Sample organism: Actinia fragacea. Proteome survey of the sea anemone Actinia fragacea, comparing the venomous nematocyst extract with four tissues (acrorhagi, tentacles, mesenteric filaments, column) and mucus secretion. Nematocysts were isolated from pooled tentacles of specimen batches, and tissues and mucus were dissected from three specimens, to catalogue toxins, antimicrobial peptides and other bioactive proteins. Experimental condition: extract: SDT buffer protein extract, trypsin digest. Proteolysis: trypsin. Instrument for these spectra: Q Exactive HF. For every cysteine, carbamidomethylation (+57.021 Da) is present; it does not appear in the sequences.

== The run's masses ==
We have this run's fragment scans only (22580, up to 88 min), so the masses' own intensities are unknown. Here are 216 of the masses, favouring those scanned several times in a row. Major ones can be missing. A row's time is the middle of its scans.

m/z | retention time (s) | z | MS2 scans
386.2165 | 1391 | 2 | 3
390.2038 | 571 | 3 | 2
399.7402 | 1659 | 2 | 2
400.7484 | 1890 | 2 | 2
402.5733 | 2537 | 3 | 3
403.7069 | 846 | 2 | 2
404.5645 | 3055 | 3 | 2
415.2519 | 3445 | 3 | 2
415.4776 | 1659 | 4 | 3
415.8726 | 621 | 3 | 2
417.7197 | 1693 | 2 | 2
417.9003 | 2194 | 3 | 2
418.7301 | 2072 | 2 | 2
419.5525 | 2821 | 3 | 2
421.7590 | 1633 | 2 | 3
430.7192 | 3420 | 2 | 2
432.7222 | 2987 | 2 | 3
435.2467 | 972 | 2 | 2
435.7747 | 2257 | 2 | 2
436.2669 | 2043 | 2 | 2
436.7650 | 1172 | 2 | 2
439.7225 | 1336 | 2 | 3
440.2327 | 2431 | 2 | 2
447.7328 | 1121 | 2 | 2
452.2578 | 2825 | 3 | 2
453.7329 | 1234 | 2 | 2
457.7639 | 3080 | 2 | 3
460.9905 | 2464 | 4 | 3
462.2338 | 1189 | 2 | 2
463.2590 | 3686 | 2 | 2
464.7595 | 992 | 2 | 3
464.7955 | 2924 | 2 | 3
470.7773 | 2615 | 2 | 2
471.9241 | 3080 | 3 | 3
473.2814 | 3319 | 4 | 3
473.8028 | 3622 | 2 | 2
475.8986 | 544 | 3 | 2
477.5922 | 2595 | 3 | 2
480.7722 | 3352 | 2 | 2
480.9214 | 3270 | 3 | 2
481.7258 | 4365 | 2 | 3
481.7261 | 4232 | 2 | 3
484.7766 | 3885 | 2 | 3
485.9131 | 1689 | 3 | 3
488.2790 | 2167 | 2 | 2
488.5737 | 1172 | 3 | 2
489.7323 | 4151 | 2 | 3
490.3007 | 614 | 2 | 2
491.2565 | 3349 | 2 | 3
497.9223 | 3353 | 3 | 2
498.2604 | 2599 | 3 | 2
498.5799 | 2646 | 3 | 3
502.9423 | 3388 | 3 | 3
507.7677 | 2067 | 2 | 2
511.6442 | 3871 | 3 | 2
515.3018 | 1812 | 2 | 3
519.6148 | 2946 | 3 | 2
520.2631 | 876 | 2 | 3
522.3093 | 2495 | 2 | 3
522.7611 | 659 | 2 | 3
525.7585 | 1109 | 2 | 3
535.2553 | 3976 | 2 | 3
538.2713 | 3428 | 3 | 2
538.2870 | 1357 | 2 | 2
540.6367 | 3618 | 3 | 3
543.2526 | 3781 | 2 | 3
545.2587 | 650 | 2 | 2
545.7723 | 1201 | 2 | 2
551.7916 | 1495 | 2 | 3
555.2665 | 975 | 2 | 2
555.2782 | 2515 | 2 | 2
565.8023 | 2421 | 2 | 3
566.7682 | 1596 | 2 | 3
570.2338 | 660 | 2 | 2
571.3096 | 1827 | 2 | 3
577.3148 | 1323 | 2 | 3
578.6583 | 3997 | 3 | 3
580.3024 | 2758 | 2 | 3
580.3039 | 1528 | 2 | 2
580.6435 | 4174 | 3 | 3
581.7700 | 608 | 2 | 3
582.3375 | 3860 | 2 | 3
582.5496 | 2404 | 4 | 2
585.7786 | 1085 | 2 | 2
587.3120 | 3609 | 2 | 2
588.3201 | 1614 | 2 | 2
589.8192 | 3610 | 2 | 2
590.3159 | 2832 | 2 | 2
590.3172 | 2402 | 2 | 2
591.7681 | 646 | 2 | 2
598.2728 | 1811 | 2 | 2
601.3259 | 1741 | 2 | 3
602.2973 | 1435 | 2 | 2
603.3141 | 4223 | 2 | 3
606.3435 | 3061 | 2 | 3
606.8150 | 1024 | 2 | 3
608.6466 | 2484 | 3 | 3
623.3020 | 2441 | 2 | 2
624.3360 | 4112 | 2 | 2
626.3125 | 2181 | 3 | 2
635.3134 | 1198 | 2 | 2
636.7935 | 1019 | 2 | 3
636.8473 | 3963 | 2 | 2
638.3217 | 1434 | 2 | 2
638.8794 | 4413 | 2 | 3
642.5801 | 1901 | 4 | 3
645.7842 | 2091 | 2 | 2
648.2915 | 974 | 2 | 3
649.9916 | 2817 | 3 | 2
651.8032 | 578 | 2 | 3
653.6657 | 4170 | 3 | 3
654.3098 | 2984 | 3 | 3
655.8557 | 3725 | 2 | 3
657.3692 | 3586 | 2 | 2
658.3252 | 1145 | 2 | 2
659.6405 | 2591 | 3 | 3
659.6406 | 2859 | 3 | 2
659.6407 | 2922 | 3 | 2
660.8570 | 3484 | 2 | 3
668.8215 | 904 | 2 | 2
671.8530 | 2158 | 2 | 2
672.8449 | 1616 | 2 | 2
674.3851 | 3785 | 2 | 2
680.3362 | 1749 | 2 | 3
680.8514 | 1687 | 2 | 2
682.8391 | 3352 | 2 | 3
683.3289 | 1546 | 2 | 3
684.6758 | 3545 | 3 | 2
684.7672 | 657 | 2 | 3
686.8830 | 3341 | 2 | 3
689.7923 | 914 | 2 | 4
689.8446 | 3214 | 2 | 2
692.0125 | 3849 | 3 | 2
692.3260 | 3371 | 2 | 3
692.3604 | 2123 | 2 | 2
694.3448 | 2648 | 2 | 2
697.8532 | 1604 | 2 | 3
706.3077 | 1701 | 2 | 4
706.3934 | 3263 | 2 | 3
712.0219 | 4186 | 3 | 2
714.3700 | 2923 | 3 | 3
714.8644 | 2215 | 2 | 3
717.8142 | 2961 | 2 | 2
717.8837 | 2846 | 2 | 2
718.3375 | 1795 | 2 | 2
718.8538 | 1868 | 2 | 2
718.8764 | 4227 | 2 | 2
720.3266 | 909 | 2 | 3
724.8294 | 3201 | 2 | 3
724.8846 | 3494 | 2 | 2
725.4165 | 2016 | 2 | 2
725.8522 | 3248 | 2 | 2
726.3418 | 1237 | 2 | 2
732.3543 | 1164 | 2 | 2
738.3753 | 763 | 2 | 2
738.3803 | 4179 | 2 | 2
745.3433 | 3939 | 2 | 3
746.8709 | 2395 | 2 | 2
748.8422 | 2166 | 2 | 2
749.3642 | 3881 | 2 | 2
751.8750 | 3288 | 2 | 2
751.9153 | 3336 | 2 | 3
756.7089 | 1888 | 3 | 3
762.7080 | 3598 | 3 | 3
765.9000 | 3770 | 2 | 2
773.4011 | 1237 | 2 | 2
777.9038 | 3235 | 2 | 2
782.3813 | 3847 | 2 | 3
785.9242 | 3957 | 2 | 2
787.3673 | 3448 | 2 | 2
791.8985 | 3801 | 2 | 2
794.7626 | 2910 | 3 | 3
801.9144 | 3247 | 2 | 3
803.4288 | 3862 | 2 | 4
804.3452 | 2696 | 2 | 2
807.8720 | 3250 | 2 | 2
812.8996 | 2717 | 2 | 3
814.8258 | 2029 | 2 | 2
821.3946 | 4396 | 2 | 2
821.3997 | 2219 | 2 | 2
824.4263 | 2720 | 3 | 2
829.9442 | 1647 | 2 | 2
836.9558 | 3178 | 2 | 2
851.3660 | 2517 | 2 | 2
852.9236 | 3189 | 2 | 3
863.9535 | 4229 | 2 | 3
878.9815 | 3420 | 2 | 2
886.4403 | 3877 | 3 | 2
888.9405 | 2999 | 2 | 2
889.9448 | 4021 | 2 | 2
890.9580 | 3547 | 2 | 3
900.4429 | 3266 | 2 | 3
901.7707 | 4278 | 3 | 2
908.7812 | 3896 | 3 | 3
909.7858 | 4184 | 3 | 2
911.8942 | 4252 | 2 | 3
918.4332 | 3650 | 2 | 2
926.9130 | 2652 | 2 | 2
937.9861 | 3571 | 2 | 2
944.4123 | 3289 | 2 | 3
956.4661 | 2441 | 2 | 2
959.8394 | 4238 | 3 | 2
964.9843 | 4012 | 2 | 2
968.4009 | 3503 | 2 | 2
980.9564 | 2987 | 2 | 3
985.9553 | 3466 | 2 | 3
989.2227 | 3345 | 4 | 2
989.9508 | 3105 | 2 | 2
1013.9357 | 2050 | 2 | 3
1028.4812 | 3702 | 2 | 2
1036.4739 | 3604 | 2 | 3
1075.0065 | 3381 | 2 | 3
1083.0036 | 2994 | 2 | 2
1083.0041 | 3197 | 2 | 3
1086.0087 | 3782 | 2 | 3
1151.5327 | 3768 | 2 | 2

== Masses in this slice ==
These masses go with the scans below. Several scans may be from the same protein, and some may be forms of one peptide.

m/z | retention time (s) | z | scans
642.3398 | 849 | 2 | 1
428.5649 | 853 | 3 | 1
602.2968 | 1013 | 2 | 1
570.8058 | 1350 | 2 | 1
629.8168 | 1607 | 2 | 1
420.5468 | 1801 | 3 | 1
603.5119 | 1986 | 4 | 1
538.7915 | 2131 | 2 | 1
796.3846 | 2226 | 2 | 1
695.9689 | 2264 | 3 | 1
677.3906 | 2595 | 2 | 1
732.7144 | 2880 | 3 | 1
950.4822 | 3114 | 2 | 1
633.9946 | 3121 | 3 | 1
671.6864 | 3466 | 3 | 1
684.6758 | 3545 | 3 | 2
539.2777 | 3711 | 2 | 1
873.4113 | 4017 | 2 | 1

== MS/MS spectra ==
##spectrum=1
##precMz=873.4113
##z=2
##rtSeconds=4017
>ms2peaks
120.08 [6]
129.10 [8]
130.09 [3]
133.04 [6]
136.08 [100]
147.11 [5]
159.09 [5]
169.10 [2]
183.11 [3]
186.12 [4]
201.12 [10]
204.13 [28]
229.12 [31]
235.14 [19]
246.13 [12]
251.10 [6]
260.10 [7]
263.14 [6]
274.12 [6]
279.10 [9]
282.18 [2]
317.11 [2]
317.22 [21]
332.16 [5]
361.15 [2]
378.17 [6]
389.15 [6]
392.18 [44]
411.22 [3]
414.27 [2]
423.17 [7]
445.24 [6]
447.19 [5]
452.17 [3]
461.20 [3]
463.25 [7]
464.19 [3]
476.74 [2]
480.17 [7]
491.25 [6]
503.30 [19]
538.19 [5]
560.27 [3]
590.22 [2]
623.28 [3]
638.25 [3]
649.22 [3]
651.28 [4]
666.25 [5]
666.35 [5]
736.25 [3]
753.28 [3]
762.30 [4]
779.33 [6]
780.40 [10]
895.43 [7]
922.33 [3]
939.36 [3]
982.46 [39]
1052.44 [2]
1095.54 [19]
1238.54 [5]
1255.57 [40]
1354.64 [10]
Peaks accounted for:
y1+ +K 147.11
y2+ +G 204.13
y3+ +L 317.22
y4+ +W 503.30
y5+ +Y 666.35
y6+ +N 780.40
y7+ +D 895.43
y8+ +S 982.46
y9+ +I 1095.54
y10+ +C 1255.57
y11+ +V 1354.64
b2+ +ID 229.12
b3+ +Y 392.18
b4+ +V 491.25
b5+ +C 651.28
y1-H2O+ 129.10
y1-NH3+ 130.09
y2-H2O+ 186.12
y10-NH3+ 1238.54
a2+ 201.12
a4+ 463.25
a5+ 623.28
int. YV-CO 235.14
int. CI-CO 246.13
int. DY-CO 251.10
int. VC 260.10
int. YV 263.14
int. CI 274.12
int. DY 279.10
int. SDN 317.11
int. CIS 361.15
int. DYV 378.17
int. YVC 423.17
int. NYW 464.19
int. SDNY 480.17
int. DYVC 538.19
imm C(cam) 133.04
imm Y 136.08
imm W 159.09
Ranked matches:
1. IDYVCISDNYWLGK [confident, 99%]
Source protein: Cytosolic non-specific dipeptidase-like isoform X1 (LOC116307316, A0A6P8J1E9, Actinia tenebrosa)

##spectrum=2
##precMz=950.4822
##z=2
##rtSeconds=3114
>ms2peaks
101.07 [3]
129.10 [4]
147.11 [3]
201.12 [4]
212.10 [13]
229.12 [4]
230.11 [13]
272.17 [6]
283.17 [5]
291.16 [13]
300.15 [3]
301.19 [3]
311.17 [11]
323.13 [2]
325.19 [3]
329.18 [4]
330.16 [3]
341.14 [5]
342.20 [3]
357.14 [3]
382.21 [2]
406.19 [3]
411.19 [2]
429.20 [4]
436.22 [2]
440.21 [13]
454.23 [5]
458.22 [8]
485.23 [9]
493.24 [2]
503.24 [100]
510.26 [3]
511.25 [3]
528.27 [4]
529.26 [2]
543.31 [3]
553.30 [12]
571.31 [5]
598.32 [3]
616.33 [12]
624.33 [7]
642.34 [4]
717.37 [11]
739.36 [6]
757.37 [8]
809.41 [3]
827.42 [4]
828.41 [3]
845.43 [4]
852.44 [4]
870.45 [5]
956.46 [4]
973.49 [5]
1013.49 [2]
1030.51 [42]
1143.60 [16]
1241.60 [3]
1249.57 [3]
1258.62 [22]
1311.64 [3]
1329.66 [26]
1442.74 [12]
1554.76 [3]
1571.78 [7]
Peaks accounted for:
y1+ +K 147.11
y3+ +GS 291.16
y4+ +D 406.19
y5+ +P 503.24
y6+ +L 616.33
y7+ +T 717.37
y8+ +Q 845.43
y9+ +Q 973.49
y10+ +G 1030.51
y11+ +I 1143.60
y12+ +D 1258.62
y13+ +A 1329.66
y14+ +L 1442.74
y15+ +E 1571.78
b3+ +GAT 230.11
b4+ +V 329.18
b5+ +E 458.22
b6+ +L 571.31
b7+ +A 642.34
b8+ +D 757.37
b9+ +I 870.45
y1-H2O+ 129.10
y5-H2O+ 485.23
y6-H2O+ 598.32
y8-H2O+ 827.42
y8-NH3+ 828.41
y9-NH3+ 956.46
y10-NH3+ 1013.49
y12-NH3+ 1241.60
y13-H2O+ 1311.64
y15-NH3+ 1554.76
b3-H2O+ 212.10
b4-H2O+ 311.17
b5-H2O+ 440.21
b6-H2O+ 553.30
b7-H2O+ 624.33
b8-H2O+ 739.36
b9-H2O+ 852.44
a2+ 101.07
a4+ 301.19
a6+ 543.31
int. TV 201.12
int. VE 229.12
int. LAD 300.15
int. TVE 330.16
int. VEL 342.20
int. PDGS 357.14
int. ELAD 429.20
Ranked matches:
1. GATVELADIGQQTLPDGSK [confident, 99%]
Source protein: Cytosolic non-specific dipeptidase-like isoform X1 (LOC116307316, A0A6P8J1E9, Actinia tenebrosa)

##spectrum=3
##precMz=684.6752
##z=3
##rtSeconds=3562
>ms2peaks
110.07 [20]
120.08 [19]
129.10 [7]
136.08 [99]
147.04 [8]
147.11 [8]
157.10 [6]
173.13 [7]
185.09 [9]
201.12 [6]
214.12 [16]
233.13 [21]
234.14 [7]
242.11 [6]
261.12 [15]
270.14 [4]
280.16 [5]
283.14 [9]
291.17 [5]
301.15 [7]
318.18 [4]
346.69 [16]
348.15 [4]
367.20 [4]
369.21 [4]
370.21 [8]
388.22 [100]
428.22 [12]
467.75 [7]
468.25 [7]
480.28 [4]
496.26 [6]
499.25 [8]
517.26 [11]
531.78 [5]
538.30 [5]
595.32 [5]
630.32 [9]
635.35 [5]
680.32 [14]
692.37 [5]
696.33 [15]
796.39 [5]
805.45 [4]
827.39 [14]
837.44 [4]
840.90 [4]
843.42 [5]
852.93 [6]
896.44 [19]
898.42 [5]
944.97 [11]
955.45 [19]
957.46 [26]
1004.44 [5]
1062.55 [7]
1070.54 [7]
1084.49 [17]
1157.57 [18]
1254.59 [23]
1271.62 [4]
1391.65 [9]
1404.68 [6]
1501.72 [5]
Peaks accounted for:
y1+ +K 147.11
y2+ +S 234.14
y3+ +G 291.17
y4+ +P 388.22
y5+ +E 517.26
y6+ +Y 680.32
y7+ +F 827.39
y8+ +A 898.42
y9+ +G 955.45
y10+ +E 1084.49
y12+ +GI 1254.59
y13+ +H 1391.65
y13++ 696.33
y15++ +SI 796.39
y16++ +L 852.93
y17++ +S 896.44
y18++ +P 944.97
y18+++ 630.32
b2+ +YP 261.12
b3+ +S 348.15
b8++ 428.22
y1-H2O+ 129.10
y4-H2O+ 370.21
y5-H2O+ 499.25
a2+ 233.13
int. PS-CO 157.10
int. SL-CO 173.13
int. PS 185.09
int. SL 201.12
int. PGS 242.11
int. PSLSIH 635.35
imm H 110.07
imm F 120.08
imm Y 136.08
Ranked matches:
1. YPSLSIHGIEGAFYEPGSK [confident, 99%]
Source protein: Cytosolic non-specific dipeptidase-like isoform X1 (LOC116307316, A0A6P8J1E9, Actinia tenebrosa)

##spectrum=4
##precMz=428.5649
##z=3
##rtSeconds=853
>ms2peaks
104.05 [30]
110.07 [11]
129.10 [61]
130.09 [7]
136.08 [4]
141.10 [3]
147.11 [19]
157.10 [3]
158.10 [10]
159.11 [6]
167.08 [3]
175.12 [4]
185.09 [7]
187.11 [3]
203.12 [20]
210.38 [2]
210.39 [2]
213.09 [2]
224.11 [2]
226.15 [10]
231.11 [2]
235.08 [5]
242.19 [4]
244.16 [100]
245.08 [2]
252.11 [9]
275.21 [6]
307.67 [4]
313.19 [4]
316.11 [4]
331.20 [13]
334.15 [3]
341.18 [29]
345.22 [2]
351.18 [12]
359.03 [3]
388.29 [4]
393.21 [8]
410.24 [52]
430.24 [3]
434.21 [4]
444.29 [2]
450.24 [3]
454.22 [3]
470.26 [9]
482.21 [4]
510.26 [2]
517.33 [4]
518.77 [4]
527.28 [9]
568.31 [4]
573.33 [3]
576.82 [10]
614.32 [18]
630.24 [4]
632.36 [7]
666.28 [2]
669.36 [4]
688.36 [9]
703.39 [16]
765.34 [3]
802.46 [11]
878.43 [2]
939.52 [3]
Peaks accounted for:
y1+ +K 147.11
y2+ +K 275.21
y3+ +L 388.29
y4+ +E 517.33
y5+ +D 632.36
y6+ +A 703.39
y7+ +V 802.46
y8+ +H 939.52
y8++ 470.26
y9++ +N 527.28
y10++ +V 576.82
b2+ +MV 231.11
b4+ +NH 482.21
y1-H2O+ 129.10
y1-NH3+ 130.09
y9-NH3++ 518.77
y10-NH3++ 568.31
a2+ 203.12
a4+ 454.22
int. ADE 316.11
int. VNH 351.18
int. VNHV 450.24
imm M 104.05
imm H 110.07
Ranked matches:
1. MVNHVADELKK [confident, 99%]
Source protein: Cytosolic non-specific dipeptidase-like isoform X1 (LOC116307316, A0A6P8J1E9, Actinia tenebrosa)

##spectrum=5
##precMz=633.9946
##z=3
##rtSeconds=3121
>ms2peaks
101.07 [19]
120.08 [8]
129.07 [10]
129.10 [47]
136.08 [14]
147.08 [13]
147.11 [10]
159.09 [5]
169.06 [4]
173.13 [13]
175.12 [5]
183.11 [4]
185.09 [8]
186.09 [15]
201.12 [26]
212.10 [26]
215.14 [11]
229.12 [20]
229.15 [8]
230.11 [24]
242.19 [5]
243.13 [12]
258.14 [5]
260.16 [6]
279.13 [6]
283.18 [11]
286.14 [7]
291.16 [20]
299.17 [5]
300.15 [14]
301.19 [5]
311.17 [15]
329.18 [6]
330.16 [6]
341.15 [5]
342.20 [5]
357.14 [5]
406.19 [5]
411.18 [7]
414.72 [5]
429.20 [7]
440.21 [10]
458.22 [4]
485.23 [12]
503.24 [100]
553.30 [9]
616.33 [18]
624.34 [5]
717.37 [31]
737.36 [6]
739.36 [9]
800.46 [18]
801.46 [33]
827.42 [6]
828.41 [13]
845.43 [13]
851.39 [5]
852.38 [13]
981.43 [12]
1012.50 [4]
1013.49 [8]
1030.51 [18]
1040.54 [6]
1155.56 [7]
The same neutral mass as scan 2, in a different charge state and at about the same time. The peaks in common include scan 2's y1+, y3+, y4+, y5+, y6+, y7+, y8+ and y10+.
Peaks accounted for:
y1+ +K 147.11
y3+ +GS 291.16
y4+ +D 406.19
y5+ +P 503.24
y6+ +L 616.33
y7+ +T 717.37
y8+ +Q 845.43
y10+ +GQ 1030.51
b2+ +GA 129.07
b3+ +T 230.11
b4+ +V 329.18
b5+ +E 458.22
y1-H2O+ 129.10
y5-H2O+ 485.23
y6-NH3++ 300.15
y8-H2O+ 827.42
y8-NH3+ 828.41
y10-H2O+ 1012.50
y10-NH3+ 1013.49
b3-H2O+ 212.10
b4-H2O+ 311.17
b5-H2O+ 440.21
b6-H2O+ 553.30
b7-H2O+ 624.34
b8-H2O+ 739.36
a2+ 101.07
a4+ 301.19
int. TV-CO 173.13
int. TV-H2O 183.11
int. GQ 186.09
int. TV 201.12
int. TL 215.14
int. VE 229.12
int. EL 243.13
int. DIG 286.14
int. IGQ 299.17
int. TVE 330.16
int. VEL 342.20
int. PDGS 357.14
int. ELAD 429.20
Ranked matches:
1. GATVELADIGQQTLPDGSK [confident, 99%]
Source protein: Cytosolic non-specific dipeptidase-like isoform X1 (LOC116307316, A0A6P8J1E9, Actinia tenebrosa)

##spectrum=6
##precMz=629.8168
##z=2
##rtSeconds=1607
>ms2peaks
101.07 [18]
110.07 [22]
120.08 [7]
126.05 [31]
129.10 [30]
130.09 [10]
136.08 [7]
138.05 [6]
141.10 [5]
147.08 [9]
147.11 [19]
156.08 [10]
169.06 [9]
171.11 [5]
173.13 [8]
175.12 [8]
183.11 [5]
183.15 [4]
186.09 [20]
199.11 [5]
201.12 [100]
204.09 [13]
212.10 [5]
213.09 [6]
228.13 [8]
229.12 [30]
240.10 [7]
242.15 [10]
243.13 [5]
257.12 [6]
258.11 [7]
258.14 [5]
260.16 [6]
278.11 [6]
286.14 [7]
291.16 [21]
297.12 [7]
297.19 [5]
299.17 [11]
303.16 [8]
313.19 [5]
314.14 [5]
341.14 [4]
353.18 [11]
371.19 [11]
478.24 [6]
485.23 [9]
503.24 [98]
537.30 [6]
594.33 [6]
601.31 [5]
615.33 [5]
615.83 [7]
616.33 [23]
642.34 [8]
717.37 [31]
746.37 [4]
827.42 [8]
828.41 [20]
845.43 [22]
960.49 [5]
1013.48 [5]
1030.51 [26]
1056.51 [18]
Compared with scan 2, this peptide measures about 641.33 Da lighter. Shared peaks include scan 2's y1+, y3+, y5+, y6+, y7+, y8+ and y10+. Moved by the same mass: that scan's b9+ to 229.12 (b2+ here).
Peaks accounted for:
y1+ +K 147.11
y3+ +GS 291.16
y5+ +PD 503.24
y6+ +L 616.33
y7+ +T 717.37
y8+ +Q 845.43
y10+ +GQ 1030.51
b2+ +DI 229.12
b3+ +G 286.14
y1-H2O+ 129.10
y1-NH3+ 130.09
y5-H2O+ 485.23
y8-H2O+ 827.42
y8-NH3+ 828.41
y9-H2O++ 478.24
y10-NH3+ 1013.48
a2+ 201.12
a3+ 258.14
int. IG 171.11
int. GQ 186.09
int. PD 213.09
int. QQ 257.12
int. IGQ 299.17
int. GQQ 314.14
imm Q 101.07
Ranked matches:
1. DIGQQTLPDGSK [confident, 99%]
Source protein: Cytosolic non-specific dipeptidase-like isoform X1 (LOC116307316, A0A6P8J1E9, Actinia tenebrosa)

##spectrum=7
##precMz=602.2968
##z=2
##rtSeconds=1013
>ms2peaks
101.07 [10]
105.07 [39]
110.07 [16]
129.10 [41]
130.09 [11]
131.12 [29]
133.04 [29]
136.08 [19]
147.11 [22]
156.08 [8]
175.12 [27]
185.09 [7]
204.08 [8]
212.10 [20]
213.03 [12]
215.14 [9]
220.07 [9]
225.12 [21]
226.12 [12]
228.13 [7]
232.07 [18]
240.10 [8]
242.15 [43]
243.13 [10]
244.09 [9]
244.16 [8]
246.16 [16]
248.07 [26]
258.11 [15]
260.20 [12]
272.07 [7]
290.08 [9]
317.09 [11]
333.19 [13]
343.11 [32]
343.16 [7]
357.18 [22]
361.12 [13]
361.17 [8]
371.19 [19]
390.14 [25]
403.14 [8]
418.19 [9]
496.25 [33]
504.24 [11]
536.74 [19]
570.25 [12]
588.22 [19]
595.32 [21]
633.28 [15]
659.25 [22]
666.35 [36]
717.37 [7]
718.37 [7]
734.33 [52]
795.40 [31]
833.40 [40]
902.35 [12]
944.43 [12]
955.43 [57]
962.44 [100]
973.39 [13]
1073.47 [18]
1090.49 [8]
Peaks accounted for:
y1+ +R 175.12
y2+ +A 246.16
y4+ +EE 504.24
y5+ +E 633.28
y6+ +T 734.33
y7+ +V 833.40
y8+ +E 962.44
y9+ +Q 1090.49
b2+ +IQ 242.15
b3+ +E 371.19
y8-H2O+ 944.43
y9-NH3+ 1073.47
y9-H2O++ 536.74
b2-NH3+ 225.12
int. QEV 357.18
imm Q 101.07
Ranked matches:
1. IQEVTEEEAR [confident, 99%]
Source protein: Nuclear migration protein nudC (LOC116291333, A0A6P8HF53, Actinia tenebrosa)

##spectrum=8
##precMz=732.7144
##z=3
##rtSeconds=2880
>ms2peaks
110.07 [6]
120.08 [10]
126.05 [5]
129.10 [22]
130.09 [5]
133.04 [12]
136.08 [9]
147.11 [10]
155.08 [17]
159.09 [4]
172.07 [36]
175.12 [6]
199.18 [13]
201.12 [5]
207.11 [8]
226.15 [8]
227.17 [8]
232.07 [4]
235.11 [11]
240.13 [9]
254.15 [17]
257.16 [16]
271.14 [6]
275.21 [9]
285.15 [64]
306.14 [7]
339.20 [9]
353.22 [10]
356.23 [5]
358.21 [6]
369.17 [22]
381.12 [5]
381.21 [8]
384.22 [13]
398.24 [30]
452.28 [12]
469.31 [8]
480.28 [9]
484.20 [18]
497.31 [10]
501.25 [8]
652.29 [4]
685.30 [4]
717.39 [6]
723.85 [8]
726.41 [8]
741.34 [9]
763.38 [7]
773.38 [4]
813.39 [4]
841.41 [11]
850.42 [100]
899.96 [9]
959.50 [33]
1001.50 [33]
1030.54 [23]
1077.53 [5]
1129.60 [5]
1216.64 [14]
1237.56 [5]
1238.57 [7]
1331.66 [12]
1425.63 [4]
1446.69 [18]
Peaks accounted for:
y1+ +K 147.11
y2+ +K 275.21
y6+ 763.38
y8+ +PV 959.50
y9+ +A 1030.54
y10+ +V 1129.60
y11+ +S 1216.64
y12+ +D 1331.66
y13+ +N(+0.98) 1446.69
y13++ 723.85
y14++ +V 773.38
y16++ +PG 850.42
y17++ +V 899.96
b2+ +GN 172.07
b3+ +I 285.15
b4+ +L 398.24
b5+ +V 497.31
y1-H2O+ 129.10
y1-NH3+ 130.09
y16-H2O++ 841.41
b4-NH3+ 381.21
b5-NH3+ 480.28
a3+ 257.16
a5+ 469.31
int. PG 155.08
int. IL-CO 199.18
int. VT 201.12
int. IL 227.17
int. VPG 254.15
int. VPGV 353.22
int. PGVN(+0.98) 369.17
int. PGVN(+0.98)D 484.20
int. PVTEEE 685.30
Ranked matches:
1. GNILVPGVN(+0.98)DSVAPVTEEEKK [confident, 99%]
Source protein: Cytosolic non-specific dipeptidase-like isoform X1 (LOC116307316, A0A6P8J1E9, Actinia tenebrosa)

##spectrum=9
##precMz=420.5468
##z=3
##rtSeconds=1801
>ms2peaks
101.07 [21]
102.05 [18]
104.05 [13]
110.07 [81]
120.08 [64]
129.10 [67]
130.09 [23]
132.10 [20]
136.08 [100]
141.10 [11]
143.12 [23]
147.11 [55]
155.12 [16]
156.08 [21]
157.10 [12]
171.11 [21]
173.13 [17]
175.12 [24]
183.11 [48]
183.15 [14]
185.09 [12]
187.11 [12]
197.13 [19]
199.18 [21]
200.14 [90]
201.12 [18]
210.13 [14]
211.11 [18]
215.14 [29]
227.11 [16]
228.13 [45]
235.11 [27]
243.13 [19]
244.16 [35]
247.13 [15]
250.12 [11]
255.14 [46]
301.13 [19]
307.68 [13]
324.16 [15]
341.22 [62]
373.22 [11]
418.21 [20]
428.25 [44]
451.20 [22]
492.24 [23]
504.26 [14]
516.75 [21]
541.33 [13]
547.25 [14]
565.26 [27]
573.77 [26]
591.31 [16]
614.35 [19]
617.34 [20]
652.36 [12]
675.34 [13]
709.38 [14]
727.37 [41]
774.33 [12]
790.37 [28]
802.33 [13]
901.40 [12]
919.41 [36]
Peaks accounted for:
y1+ +K 147.11
y2+ +P 244.16
y8+ 919.41
y9++ +L 516.75
y10++ +N 573.77
b2+ +LN 228.13
b3+ +L 341.22
y1-H2O+ 129.10
y1-NH3+ 130.09
y8-H2O+ 901.40
y8-H2O++ 451.20
y10-NH3++ 565.26
b2-NH3+ 211.11
a2+ 200.14
Ranked matches:
1. LNLGANSWCPK [likely, 65%]
Source protein: Lactadherin-like (LOC116307427, A0A6P8J1S1, Actinia tenebrosa), if the peptide is right

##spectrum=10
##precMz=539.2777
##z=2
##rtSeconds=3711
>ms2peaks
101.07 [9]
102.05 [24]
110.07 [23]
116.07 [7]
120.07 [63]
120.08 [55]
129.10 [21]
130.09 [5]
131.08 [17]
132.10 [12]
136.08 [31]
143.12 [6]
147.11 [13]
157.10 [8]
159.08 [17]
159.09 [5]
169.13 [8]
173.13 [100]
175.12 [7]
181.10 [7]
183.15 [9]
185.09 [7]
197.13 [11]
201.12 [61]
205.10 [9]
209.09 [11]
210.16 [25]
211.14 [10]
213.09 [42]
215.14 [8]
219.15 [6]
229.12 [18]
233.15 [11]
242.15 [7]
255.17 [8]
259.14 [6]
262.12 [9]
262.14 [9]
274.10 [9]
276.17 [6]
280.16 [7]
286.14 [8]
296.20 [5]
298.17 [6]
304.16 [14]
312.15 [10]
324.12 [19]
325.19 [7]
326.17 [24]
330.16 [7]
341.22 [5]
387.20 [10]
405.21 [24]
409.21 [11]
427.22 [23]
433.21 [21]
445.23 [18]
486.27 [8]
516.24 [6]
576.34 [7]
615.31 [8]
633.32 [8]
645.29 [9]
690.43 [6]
Peaks accounted for:
y1+ +T 120.07
y2+ +L 233.15
y4+ +PD 445.23
b2+ +TV 201.12
b4+ +FG 405.21
b6+ +VE 633.32
y1-H2O+ 102.05
y2-H2O+ 215.14
y3-H2O+ 330.16
y4-H2O+ 427.22
b4-H2O+ 387.20
b5-H2O+ 486.27
b6-H2O+ 615.31
a2+ 173.13
int. GV-CO 129.10
int. GV 157.10
int. PD-CO 185.09
int. FG 205.10
int. PD 213.09
int. VE 229.12
int. GVE 286.14
int. VFG 304.16
int. VEP 326.17
int. FGVE 433.21
imm F 120.08
Ranked matches:
1. TVFGVEPDLT [confident, 99%]
Source protein: Cytosolic non-specific dipeptidase-like isoform X1 (LOC116307316, A0A6P8J1E9, Actinia tenebrosa)

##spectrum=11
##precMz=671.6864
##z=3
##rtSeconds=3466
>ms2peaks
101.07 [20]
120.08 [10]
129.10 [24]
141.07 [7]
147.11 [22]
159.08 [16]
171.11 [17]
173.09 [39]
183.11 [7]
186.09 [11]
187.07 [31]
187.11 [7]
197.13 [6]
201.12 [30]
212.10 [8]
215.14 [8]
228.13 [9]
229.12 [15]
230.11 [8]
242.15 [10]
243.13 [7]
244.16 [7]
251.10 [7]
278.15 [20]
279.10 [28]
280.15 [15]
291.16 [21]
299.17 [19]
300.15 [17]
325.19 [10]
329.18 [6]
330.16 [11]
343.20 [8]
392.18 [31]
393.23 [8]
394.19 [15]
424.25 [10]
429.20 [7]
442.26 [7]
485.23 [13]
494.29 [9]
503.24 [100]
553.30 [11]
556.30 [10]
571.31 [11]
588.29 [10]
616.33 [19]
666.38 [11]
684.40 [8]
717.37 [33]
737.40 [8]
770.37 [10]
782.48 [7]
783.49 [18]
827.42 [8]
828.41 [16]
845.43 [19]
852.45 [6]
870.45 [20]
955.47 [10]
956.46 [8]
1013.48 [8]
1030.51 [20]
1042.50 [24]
Against scan 5, the neutral mass is about 113.08 Da heavier. The peaks in common include scan 5's y1+, y3+, y5+, y6+, y7+, y8+ and y10+. Moved by the same mass: that scan's b3+ to 343.20 (b4+ here), b4+ to 442.26 (b5+ here), b5+ to 571.31 (b6+ here).
Peaks accounted for:
y1+ +K 147.11
y3+ +GS 291.16
y5+ +PD 503.24
y6+ +L 616.33
y7+ +T 717.37
y8+ +Q 845.43
y10+ +GQ 1030.51
b2+ +LG 171.11
b3+ +A 242.15
b4+ +T 343.20
b5+ +V 442.26
b6+ +E 571.31
b7+ +L 684.40
b9+ +AD 870.45
y1-H2O+ 129.10
y5-H2O+ 485.23
y6-NH3++ 300.15
y8-H2O+ 827.42
y8-NH3+ 828.41
y9-NH3+ 956.46
y10-NH3+ 1013.48
b4-H2O+ 325.19
b5-H2O+ 424.25
b6-H2O+ 553.30
b7-H2O+ 666.38
b9-H2O+ 852.45
int. AD-CO 159.08
int. AT 173.09
int. TV-H2O 183.11
int. GQ 186.09
int. AD 187.07
int. TL-H2O 197.13
int. TV 201.12
int. QT-H2O 212.10
int. TL 215.14
int. VE 229.12
int. QT 230.11
int. EL 243.13
int. IGQ 299.17
int. GATV 329.18
int. TVE 330.16
int. ELAD 429.20
imm Q 101.07
Ranked matches:
1. LGATVELADIGQQTLPDGSK [confident, 99%]
Source protein: Cytosolic non-specific dipeptidase-like isoform X1 (LOC116307316, A0A6P8J1E9, Actinia tenebrosa)

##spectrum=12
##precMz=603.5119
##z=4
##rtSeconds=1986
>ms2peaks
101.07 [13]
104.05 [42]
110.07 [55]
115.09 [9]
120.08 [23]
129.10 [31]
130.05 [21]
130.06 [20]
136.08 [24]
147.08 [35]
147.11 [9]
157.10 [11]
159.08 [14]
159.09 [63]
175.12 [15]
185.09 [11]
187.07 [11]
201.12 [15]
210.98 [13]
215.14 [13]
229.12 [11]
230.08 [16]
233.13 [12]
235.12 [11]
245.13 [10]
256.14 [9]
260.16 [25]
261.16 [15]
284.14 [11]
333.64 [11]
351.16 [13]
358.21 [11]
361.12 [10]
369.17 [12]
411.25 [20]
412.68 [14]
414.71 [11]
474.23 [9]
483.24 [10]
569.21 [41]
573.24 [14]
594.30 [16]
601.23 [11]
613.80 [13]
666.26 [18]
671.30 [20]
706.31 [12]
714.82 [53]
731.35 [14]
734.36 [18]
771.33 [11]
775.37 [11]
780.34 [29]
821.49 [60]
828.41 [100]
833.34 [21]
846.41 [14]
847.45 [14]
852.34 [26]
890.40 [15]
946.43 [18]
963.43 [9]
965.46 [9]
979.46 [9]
Peaks accounted for:
y1+ +R 175.12
y5+ 594.30
y6+ +H 731.35
y7+ +P 828.41
y7++ 414.71
y8+ +H 965.46
y8++ 483.24
y10++ +FN 613.80
y11++ +D 671.30
y12++ +S 714.82
y13++ +M 780.34
b6+ 569.21
b7+ +P 666.26
b7++ 333.64
b8+ +W 852.34
y12-NH3++ 706.31
y13-H2O++ 771.33
int. GE-CO 159.08
int. GE 187.07
int. HP 235.12
int. PW-CO 256.14
int. PW 284.14
imm Q 101.07
imm M 104.05
imm H 110.07
imm F 120.08
imm Y 136.08
imm W 159.09
Ranked matches:
1. MGHGGEPWMSDFNHPHYQAGR [confident, 99%]
Source protein: Cytosolic non-specific dipeptidase-like isoform X1 (LOC116307316, A0A6P8J1E9, Actinia tenebrosa)

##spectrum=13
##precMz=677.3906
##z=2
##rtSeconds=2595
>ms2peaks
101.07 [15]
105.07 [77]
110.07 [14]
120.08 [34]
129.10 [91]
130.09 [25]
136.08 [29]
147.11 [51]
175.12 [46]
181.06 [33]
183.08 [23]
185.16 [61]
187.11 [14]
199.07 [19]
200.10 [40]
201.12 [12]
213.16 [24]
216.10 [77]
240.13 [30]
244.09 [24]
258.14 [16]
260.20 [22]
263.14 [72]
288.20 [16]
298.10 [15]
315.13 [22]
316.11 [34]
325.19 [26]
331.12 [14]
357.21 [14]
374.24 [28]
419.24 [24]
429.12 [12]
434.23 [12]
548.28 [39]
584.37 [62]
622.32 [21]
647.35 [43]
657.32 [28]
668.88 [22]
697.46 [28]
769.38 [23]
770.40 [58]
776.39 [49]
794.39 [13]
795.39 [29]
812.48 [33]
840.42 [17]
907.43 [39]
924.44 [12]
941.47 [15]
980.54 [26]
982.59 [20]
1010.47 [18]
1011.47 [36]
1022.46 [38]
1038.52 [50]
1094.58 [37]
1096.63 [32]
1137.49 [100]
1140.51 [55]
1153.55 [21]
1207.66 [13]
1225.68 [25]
Peaks accounted for:
y1+ +K 147.11
y2+ +I 260.20
y3+ +N 374.24
y5+ +PI 584.37
y6+ +L 697.46
y7+ +D 812.48
y9+ +GI 982.59
y10+ +N 1096.63
y11+ +E 1225.68
b2+ +KE 258.14
b6+ 657.32
b7+ +L 770.40
b8++ +P 434.23
b9+ +I 980.54
b10+ +N 1094.58
b11+ +I 1207.66
y1-H2O+ 129.10
y1-NH3+ 130.09
y3-NH3+ 357.21
b2-H2O+ 240.13
prec-NH3++ 668.88
int. PIN 325.19
Ranked matches:
1. KENGIDLPINIK [confident, 99%]
Source protein: Cytosolic non-specific dipeptidase-like isoform X1 (LOC116307316, A0A6P8J1E9, Actinia tenebrosa)

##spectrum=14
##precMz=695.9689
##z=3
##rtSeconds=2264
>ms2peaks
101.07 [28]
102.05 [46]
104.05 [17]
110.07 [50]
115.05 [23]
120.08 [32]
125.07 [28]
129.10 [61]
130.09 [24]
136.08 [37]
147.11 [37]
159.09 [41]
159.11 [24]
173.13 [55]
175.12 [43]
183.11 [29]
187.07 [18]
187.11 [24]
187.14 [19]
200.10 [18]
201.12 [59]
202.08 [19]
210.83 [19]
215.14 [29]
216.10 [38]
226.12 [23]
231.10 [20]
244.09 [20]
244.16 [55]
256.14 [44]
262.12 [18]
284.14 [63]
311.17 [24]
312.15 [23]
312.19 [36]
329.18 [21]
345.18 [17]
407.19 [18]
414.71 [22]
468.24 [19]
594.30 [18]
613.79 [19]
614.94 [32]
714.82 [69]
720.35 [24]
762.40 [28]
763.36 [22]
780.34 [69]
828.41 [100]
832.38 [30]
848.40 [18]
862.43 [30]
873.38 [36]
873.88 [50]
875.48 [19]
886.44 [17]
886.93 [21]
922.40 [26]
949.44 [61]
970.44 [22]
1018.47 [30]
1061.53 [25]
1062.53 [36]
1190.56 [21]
Compared with scan 12, this peptide measures about 325.13 Da lighter. The peaks in common include that scan's y1+, y5+, y7+, y7++, y10++, y12++ and y13++.
Peaks accounted for:
y1+ +R 175.12
y5+ 594.30
y7+ +PH 828.41
y7++ 414.71
y10++ +FNH 613.79
y12++ +SD 714.82
y13++ +M 780.34
y14++ +W 873.38
y15+++ +P 614.94
b2+ +GG 115.05
b3+ +E 244.09
a3+ 216.10
imm Q 101.07
imm E 102.05
imm M 104.05
imm H 110.07
imm F 120.08
imm Y 136.08
imm W 159.09
y14++ M+1 873.88
Ranked matches:
1. GGEPWMSDFNHPHYQAGR [confident, 99%]
Source protein: Cytosolic non-specific dipeptidase-like isoform X1 (LOC116307316, A0A6P8J1E9, Actinia tenebrosa)

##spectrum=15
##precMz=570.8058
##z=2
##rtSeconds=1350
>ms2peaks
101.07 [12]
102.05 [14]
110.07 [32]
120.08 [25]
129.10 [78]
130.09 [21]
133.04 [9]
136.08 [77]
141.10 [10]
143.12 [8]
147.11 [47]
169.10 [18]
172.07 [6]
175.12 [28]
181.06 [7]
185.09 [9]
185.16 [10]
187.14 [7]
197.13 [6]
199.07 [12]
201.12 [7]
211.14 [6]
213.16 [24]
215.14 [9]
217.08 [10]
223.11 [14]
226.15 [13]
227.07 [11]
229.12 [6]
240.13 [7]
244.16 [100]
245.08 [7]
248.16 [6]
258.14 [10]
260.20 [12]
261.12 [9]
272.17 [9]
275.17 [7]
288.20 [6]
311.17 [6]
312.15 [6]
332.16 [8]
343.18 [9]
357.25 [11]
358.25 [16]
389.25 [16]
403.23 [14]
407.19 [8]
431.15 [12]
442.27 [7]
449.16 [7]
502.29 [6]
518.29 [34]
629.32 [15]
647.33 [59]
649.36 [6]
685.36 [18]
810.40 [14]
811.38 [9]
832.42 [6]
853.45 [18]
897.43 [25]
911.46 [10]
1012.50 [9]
Peaks accounted for:
y1+ +K 147.11
y2+ +Q 275.17
y4+ +GA 403.23
y5+ +V 502.29
y6+ +F 649.36
y8+ +DF 911.46
y9+ +T 1012.50
y1-H2O+ 129.10
y1-NH3+ 130.09
y2-NH3+ 258.14
imm Q 101.07
imm F 120.08
Ranked matches:
1. KTDFFVGAQK [probable, 90%]
Source protein: Nuclear migration protein nudC (LOC116291333, A0A6P8HF53, Actinia tenebrosa)

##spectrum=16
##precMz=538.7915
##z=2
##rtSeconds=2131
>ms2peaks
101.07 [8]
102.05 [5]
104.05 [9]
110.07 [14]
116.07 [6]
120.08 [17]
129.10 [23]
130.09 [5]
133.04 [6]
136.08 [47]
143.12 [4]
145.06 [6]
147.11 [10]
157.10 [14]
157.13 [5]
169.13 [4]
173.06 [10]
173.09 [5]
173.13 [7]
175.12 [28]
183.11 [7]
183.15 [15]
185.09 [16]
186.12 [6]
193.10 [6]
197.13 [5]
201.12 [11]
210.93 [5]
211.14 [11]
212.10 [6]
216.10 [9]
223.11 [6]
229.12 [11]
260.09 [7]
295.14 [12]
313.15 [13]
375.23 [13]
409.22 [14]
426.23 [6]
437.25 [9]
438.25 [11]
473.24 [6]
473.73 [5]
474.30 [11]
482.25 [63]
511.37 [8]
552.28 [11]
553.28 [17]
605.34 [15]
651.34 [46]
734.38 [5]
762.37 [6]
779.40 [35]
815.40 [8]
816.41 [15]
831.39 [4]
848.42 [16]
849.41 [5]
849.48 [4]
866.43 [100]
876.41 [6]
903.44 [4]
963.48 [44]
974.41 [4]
Peaks accounted for:
y1+ +R 175.12
y3+ +SF 409.22
y5+ +IE 651.34
y6+ +Q 779.40
y7+ +S 866.43
y8+ +P 963.48
y8++ 482.25
b2+ +IP 211.14
b4+ +SQ 426.23
y6-NH3+ 762.37
y7-H2O+ 848.42
y7-NH3+ 849.41
y8-H2O++ 473.24
y8-NH3++ 473.73
a2+ 183.15
int. PS-CO 157.10
int. PS 185.09
int. SQ 216.10
int. PSQ-H2O 295.14
int. PSQ 313.15
imm Q 101.07
imm E 102.05
imm F 120.08
Ranked matches:
1. IPSQIESFR [probable, 95%]
Source protein: Cilia- and flagella-associated protein 77-like (LOC116297738, A0A6P8I9R0, Actinia tenebrosa)

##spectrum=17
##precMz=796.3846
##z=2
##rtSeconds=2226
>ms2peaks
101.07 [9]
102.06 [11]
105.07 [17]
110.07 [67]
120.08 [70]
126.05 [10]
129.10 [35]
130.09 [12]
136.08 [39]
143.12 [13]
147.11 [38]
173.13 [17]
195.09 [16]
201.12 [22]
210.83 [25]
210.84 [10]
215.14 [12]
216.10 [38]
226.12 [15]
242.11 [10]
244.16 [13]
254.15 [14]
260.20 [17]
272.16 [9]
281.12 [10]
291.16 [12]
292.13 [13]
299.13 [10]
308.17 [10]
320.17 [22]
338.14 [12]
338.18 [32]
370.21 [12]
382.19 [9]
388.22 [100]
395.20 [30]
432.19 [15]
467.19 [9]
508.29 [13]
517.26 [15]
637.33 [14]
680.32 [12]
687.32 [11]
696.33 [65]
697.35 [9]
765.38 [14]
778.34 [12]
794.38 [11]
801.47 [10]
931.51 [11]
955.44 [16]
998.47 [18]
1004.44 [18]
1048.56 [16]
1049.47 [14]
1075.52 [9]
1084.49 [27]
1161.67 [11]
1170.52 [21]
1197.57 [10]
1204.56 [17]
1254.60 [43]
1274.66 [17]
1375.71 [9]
Against scan 3, the neutral mass is about 460.25 Da lighter. Shared peaks include that scan's y3+, y4+, y5+, y6+, y9+, y10+, y12+ and y13++.
Peaks accounted for:
y1+ +K 147.11
y3+ +GS 291.16
y4+ +P 388.22
y5+ +E 517.26
y6+ +Y 680.32
y9+ +GAF 955.44
y10+ +E 1084.49
y11+ +I 1197.57
y12+ +G 1254.60
y13++ +H 696.33
b2+ +SI 201.12
b3+ +H 338.18
b4+ +G 395.20
b5+ +I 508.29
b6+ +E 637.33
b8+ +GA 765.38
b10+ +FY 1075.52
b11+ +E 1204.56
y1-H2O+ 129.10
y1-NH3+ 130.09
y4-H2O+ 370.21
y13-H2O++ 687.32
b3-H2O+ 320.17
a2+ 173.13
int. HG 195.09
int. PGS 242.11
int. IHG 308.17
imm E 102.06
imm H 110.07
imm F 120.08
imm Y 136.08
Ranked matches:
1. SIHGIEGAFYEPGSK [probable, 90%]
Source protein: Cytosolic non-specific dipeptidase-like isoform X1 (LOC116307316, A0A6P8J1E9, Actinia tenebrosa)

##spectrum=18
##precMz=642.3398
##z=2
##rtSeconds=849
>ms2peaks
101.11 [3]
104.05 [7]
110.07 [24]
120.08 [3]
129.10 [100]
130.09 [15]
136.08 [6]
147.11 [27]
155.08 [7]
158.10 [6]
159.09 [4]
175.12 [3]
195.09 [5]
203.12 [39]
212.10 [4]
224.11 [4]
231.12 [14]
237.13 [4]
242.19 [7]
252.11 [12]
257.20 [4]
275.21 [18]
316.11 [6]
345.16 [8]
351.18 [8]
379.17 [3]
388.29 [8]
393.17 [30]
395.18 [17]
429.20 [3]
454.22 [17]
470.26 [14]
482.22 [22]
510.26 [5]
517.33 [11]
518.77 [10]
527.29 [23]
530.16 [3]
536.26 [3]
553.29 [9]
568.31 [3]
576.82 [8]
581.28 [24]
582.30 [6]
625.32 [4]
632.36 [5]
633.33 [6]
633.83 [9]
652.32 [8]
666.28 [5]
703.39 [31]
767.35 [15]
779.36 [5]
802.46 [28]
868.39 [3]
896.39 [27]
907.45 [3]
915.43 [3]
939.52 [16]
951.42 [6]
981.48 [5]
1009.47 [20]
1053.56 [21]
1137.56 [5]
Same neutral mass as scan 4, in a different charge state and at about the same time. Shared peaks include scan 4's y4+, y5+, y6+, y7+, y8+, y8++, y9++ and y10++.
Peaks accounted for:
y1+ +K 147.11
y2+ +K 275.21
y3+ +L 388.29
y4+ +E 517.33
y5+ +D 632.36
y6+ +A 703.39
y7+ +V 802.46
y8+ +H 939.52
y8++ 470.26
y9+ +N 1053.56
y9++ 527.29
y10++ +V 576.82
b2+ +MV 231.12
b3+ +N 345.16
b4+ +H 482.22
b5+ +V 581.28
b6+ +A 652.32
b7+ +D 767.35
b8+ +E 896.39
b9+ +L 1009.47
b10+ +K 1137.56
y1-H2O+ 129.10
y1-NH3+ 130.09
y2-H2O+ 257.20
y9-NH3++ 518.77
y10-NH3++ 568.31
a2+ 203.12
a4+ 454.22
a5+ 553.29
a8+ 868.39
a9+ 981.48
prec-H2O++ 633.33
prec-NH3++ 633.83
int. NH-CO 224.11
int. HV 237.13
int. LK 242.19
int. NH 252.11
int. ADE 316.11
int. VNH 351.18
int. ADEL 429.20
imm K 101.11
imm M 104.05
imm H 110.07
Ranked matches:
1. MVNHVADELKK [confident, 99%]
Source protein: Cytosolic non-specific dipeptidase-like isoform X1 (LOC116307316, A0A6P8J1E9, Actinia tenebrosa)

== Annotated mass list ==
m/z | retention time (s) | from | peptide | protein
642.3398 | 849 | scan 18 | MVNHVADELKK | Cytosolic non-specific dipeptidase-like isoform X1 (A0A6P8J1E9)
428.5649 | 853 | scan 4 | MVNHVADELKK | Cytosolic non-specific dipeptidase-like isoform X1 (A0A6P8J1E9)
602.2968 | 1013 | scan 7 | IQEVTEEEAR | Nuclear migration protein nudC (A0A6P8HF53)
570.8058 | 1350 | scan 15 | KTDFFVGAQK | Nuclear migration protein nudC (A0A6P8HF53)
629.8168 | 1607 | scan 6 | DIGQQTLPDGSK | Cytosolic non-specific dipeptidase-like isoform X1 (A0A6P8J1E9)
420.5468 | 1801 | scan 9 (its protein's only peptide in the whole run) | LNLGANSWCPK (uncertain) | Lactadherin-like (A0A6P8J1S1), if the peptide is right (rests on one peptide)
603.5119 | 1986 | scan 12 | MGHGGEPWMSDFNHPHYQAGR | Cytosolic non-specific dipeptidase-like isoform X1 (A0A6P8J1E9)
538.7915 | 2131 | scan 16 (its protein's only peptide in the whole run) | IPSQIESFR | Cilia- and flagella-associated protein 77-like (A0A6P8I9R0) (rests on one peptide)
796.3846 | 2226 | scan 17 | SIHGIEGAFYEPGSK | Cytosolic non-specific dipeptidase-like isoform X1 (A0A6P8J1E9)
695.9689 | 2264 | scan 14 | GGEPWMSDFNHPHYQAGR | Cytosolic non-specific dipeptidase-like isoform X1 (A0A6P8J1E9)
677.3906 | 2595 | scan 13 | KENGIDLPINIK | Cytosolic non-specific dipeptidase-like isoform X1 (A0A6P8J1E9)
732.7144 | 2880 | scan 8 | GNILVPGVN(+0.98)DSVAPVTEEEKK | Cytosolic non-specific dipeptidase-like isoform X1 (A0A6P8J1E9)
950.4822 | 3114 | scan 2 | GATVELADIGQQTLPDGSK | Cytosolic non-specific dipeptidase-like isoform X1 (A0A6P8J1E9)
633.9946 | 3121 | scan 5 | GATVELADIGQQTLPDGSK | Cytosolic non-specific dipeptidase-like isoform X1 (A0A6P8J1E9)
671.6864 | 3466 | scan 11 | LGATVELADIGQQTLPDGSK | Cytosolic non-specific dipeptidase-like isoform X1 (A0A6P8J1E9)
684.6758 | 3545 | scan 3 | YPSLSIHGIEGAFYEPGSK | Cytosolic non-specific dipeptidase-like isoform X1 (A0A6P8J1E9)
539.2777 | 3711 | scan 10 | TVFGVEPDLT | Cytosolic non-specific dipeptidase-like isoform X1 (A0A6P8J1E9)
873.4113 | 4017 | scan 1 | IDYVCISDNYWLGK | Cytosolic non-specific dipeptidase-like isoform X1 (A0A6P8J1E9)

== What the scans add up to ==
- Scans 1, 2, 3, 4, 5, 6, 8, 10, 11, 12, 13, 14, 17 and 18: 12 peptides of Cytosolic non-specific dipeptidase-like isoform X1 (LOC116307316, A0A6P8J1E9, Actinia tenebrosa). These scans cover residues 46-76, 150-161, 190-203, 257-277, 313-331, 380-400 and 405-414 of its 475 residues.
- Scans 7 and 15: 2 peptides of Nuclear migration protein nudC (LOC116291333, A0A6P8HF53, Actinia tenebrosa). These scans cover residues 38-47 and 95-104 of its 322 residues.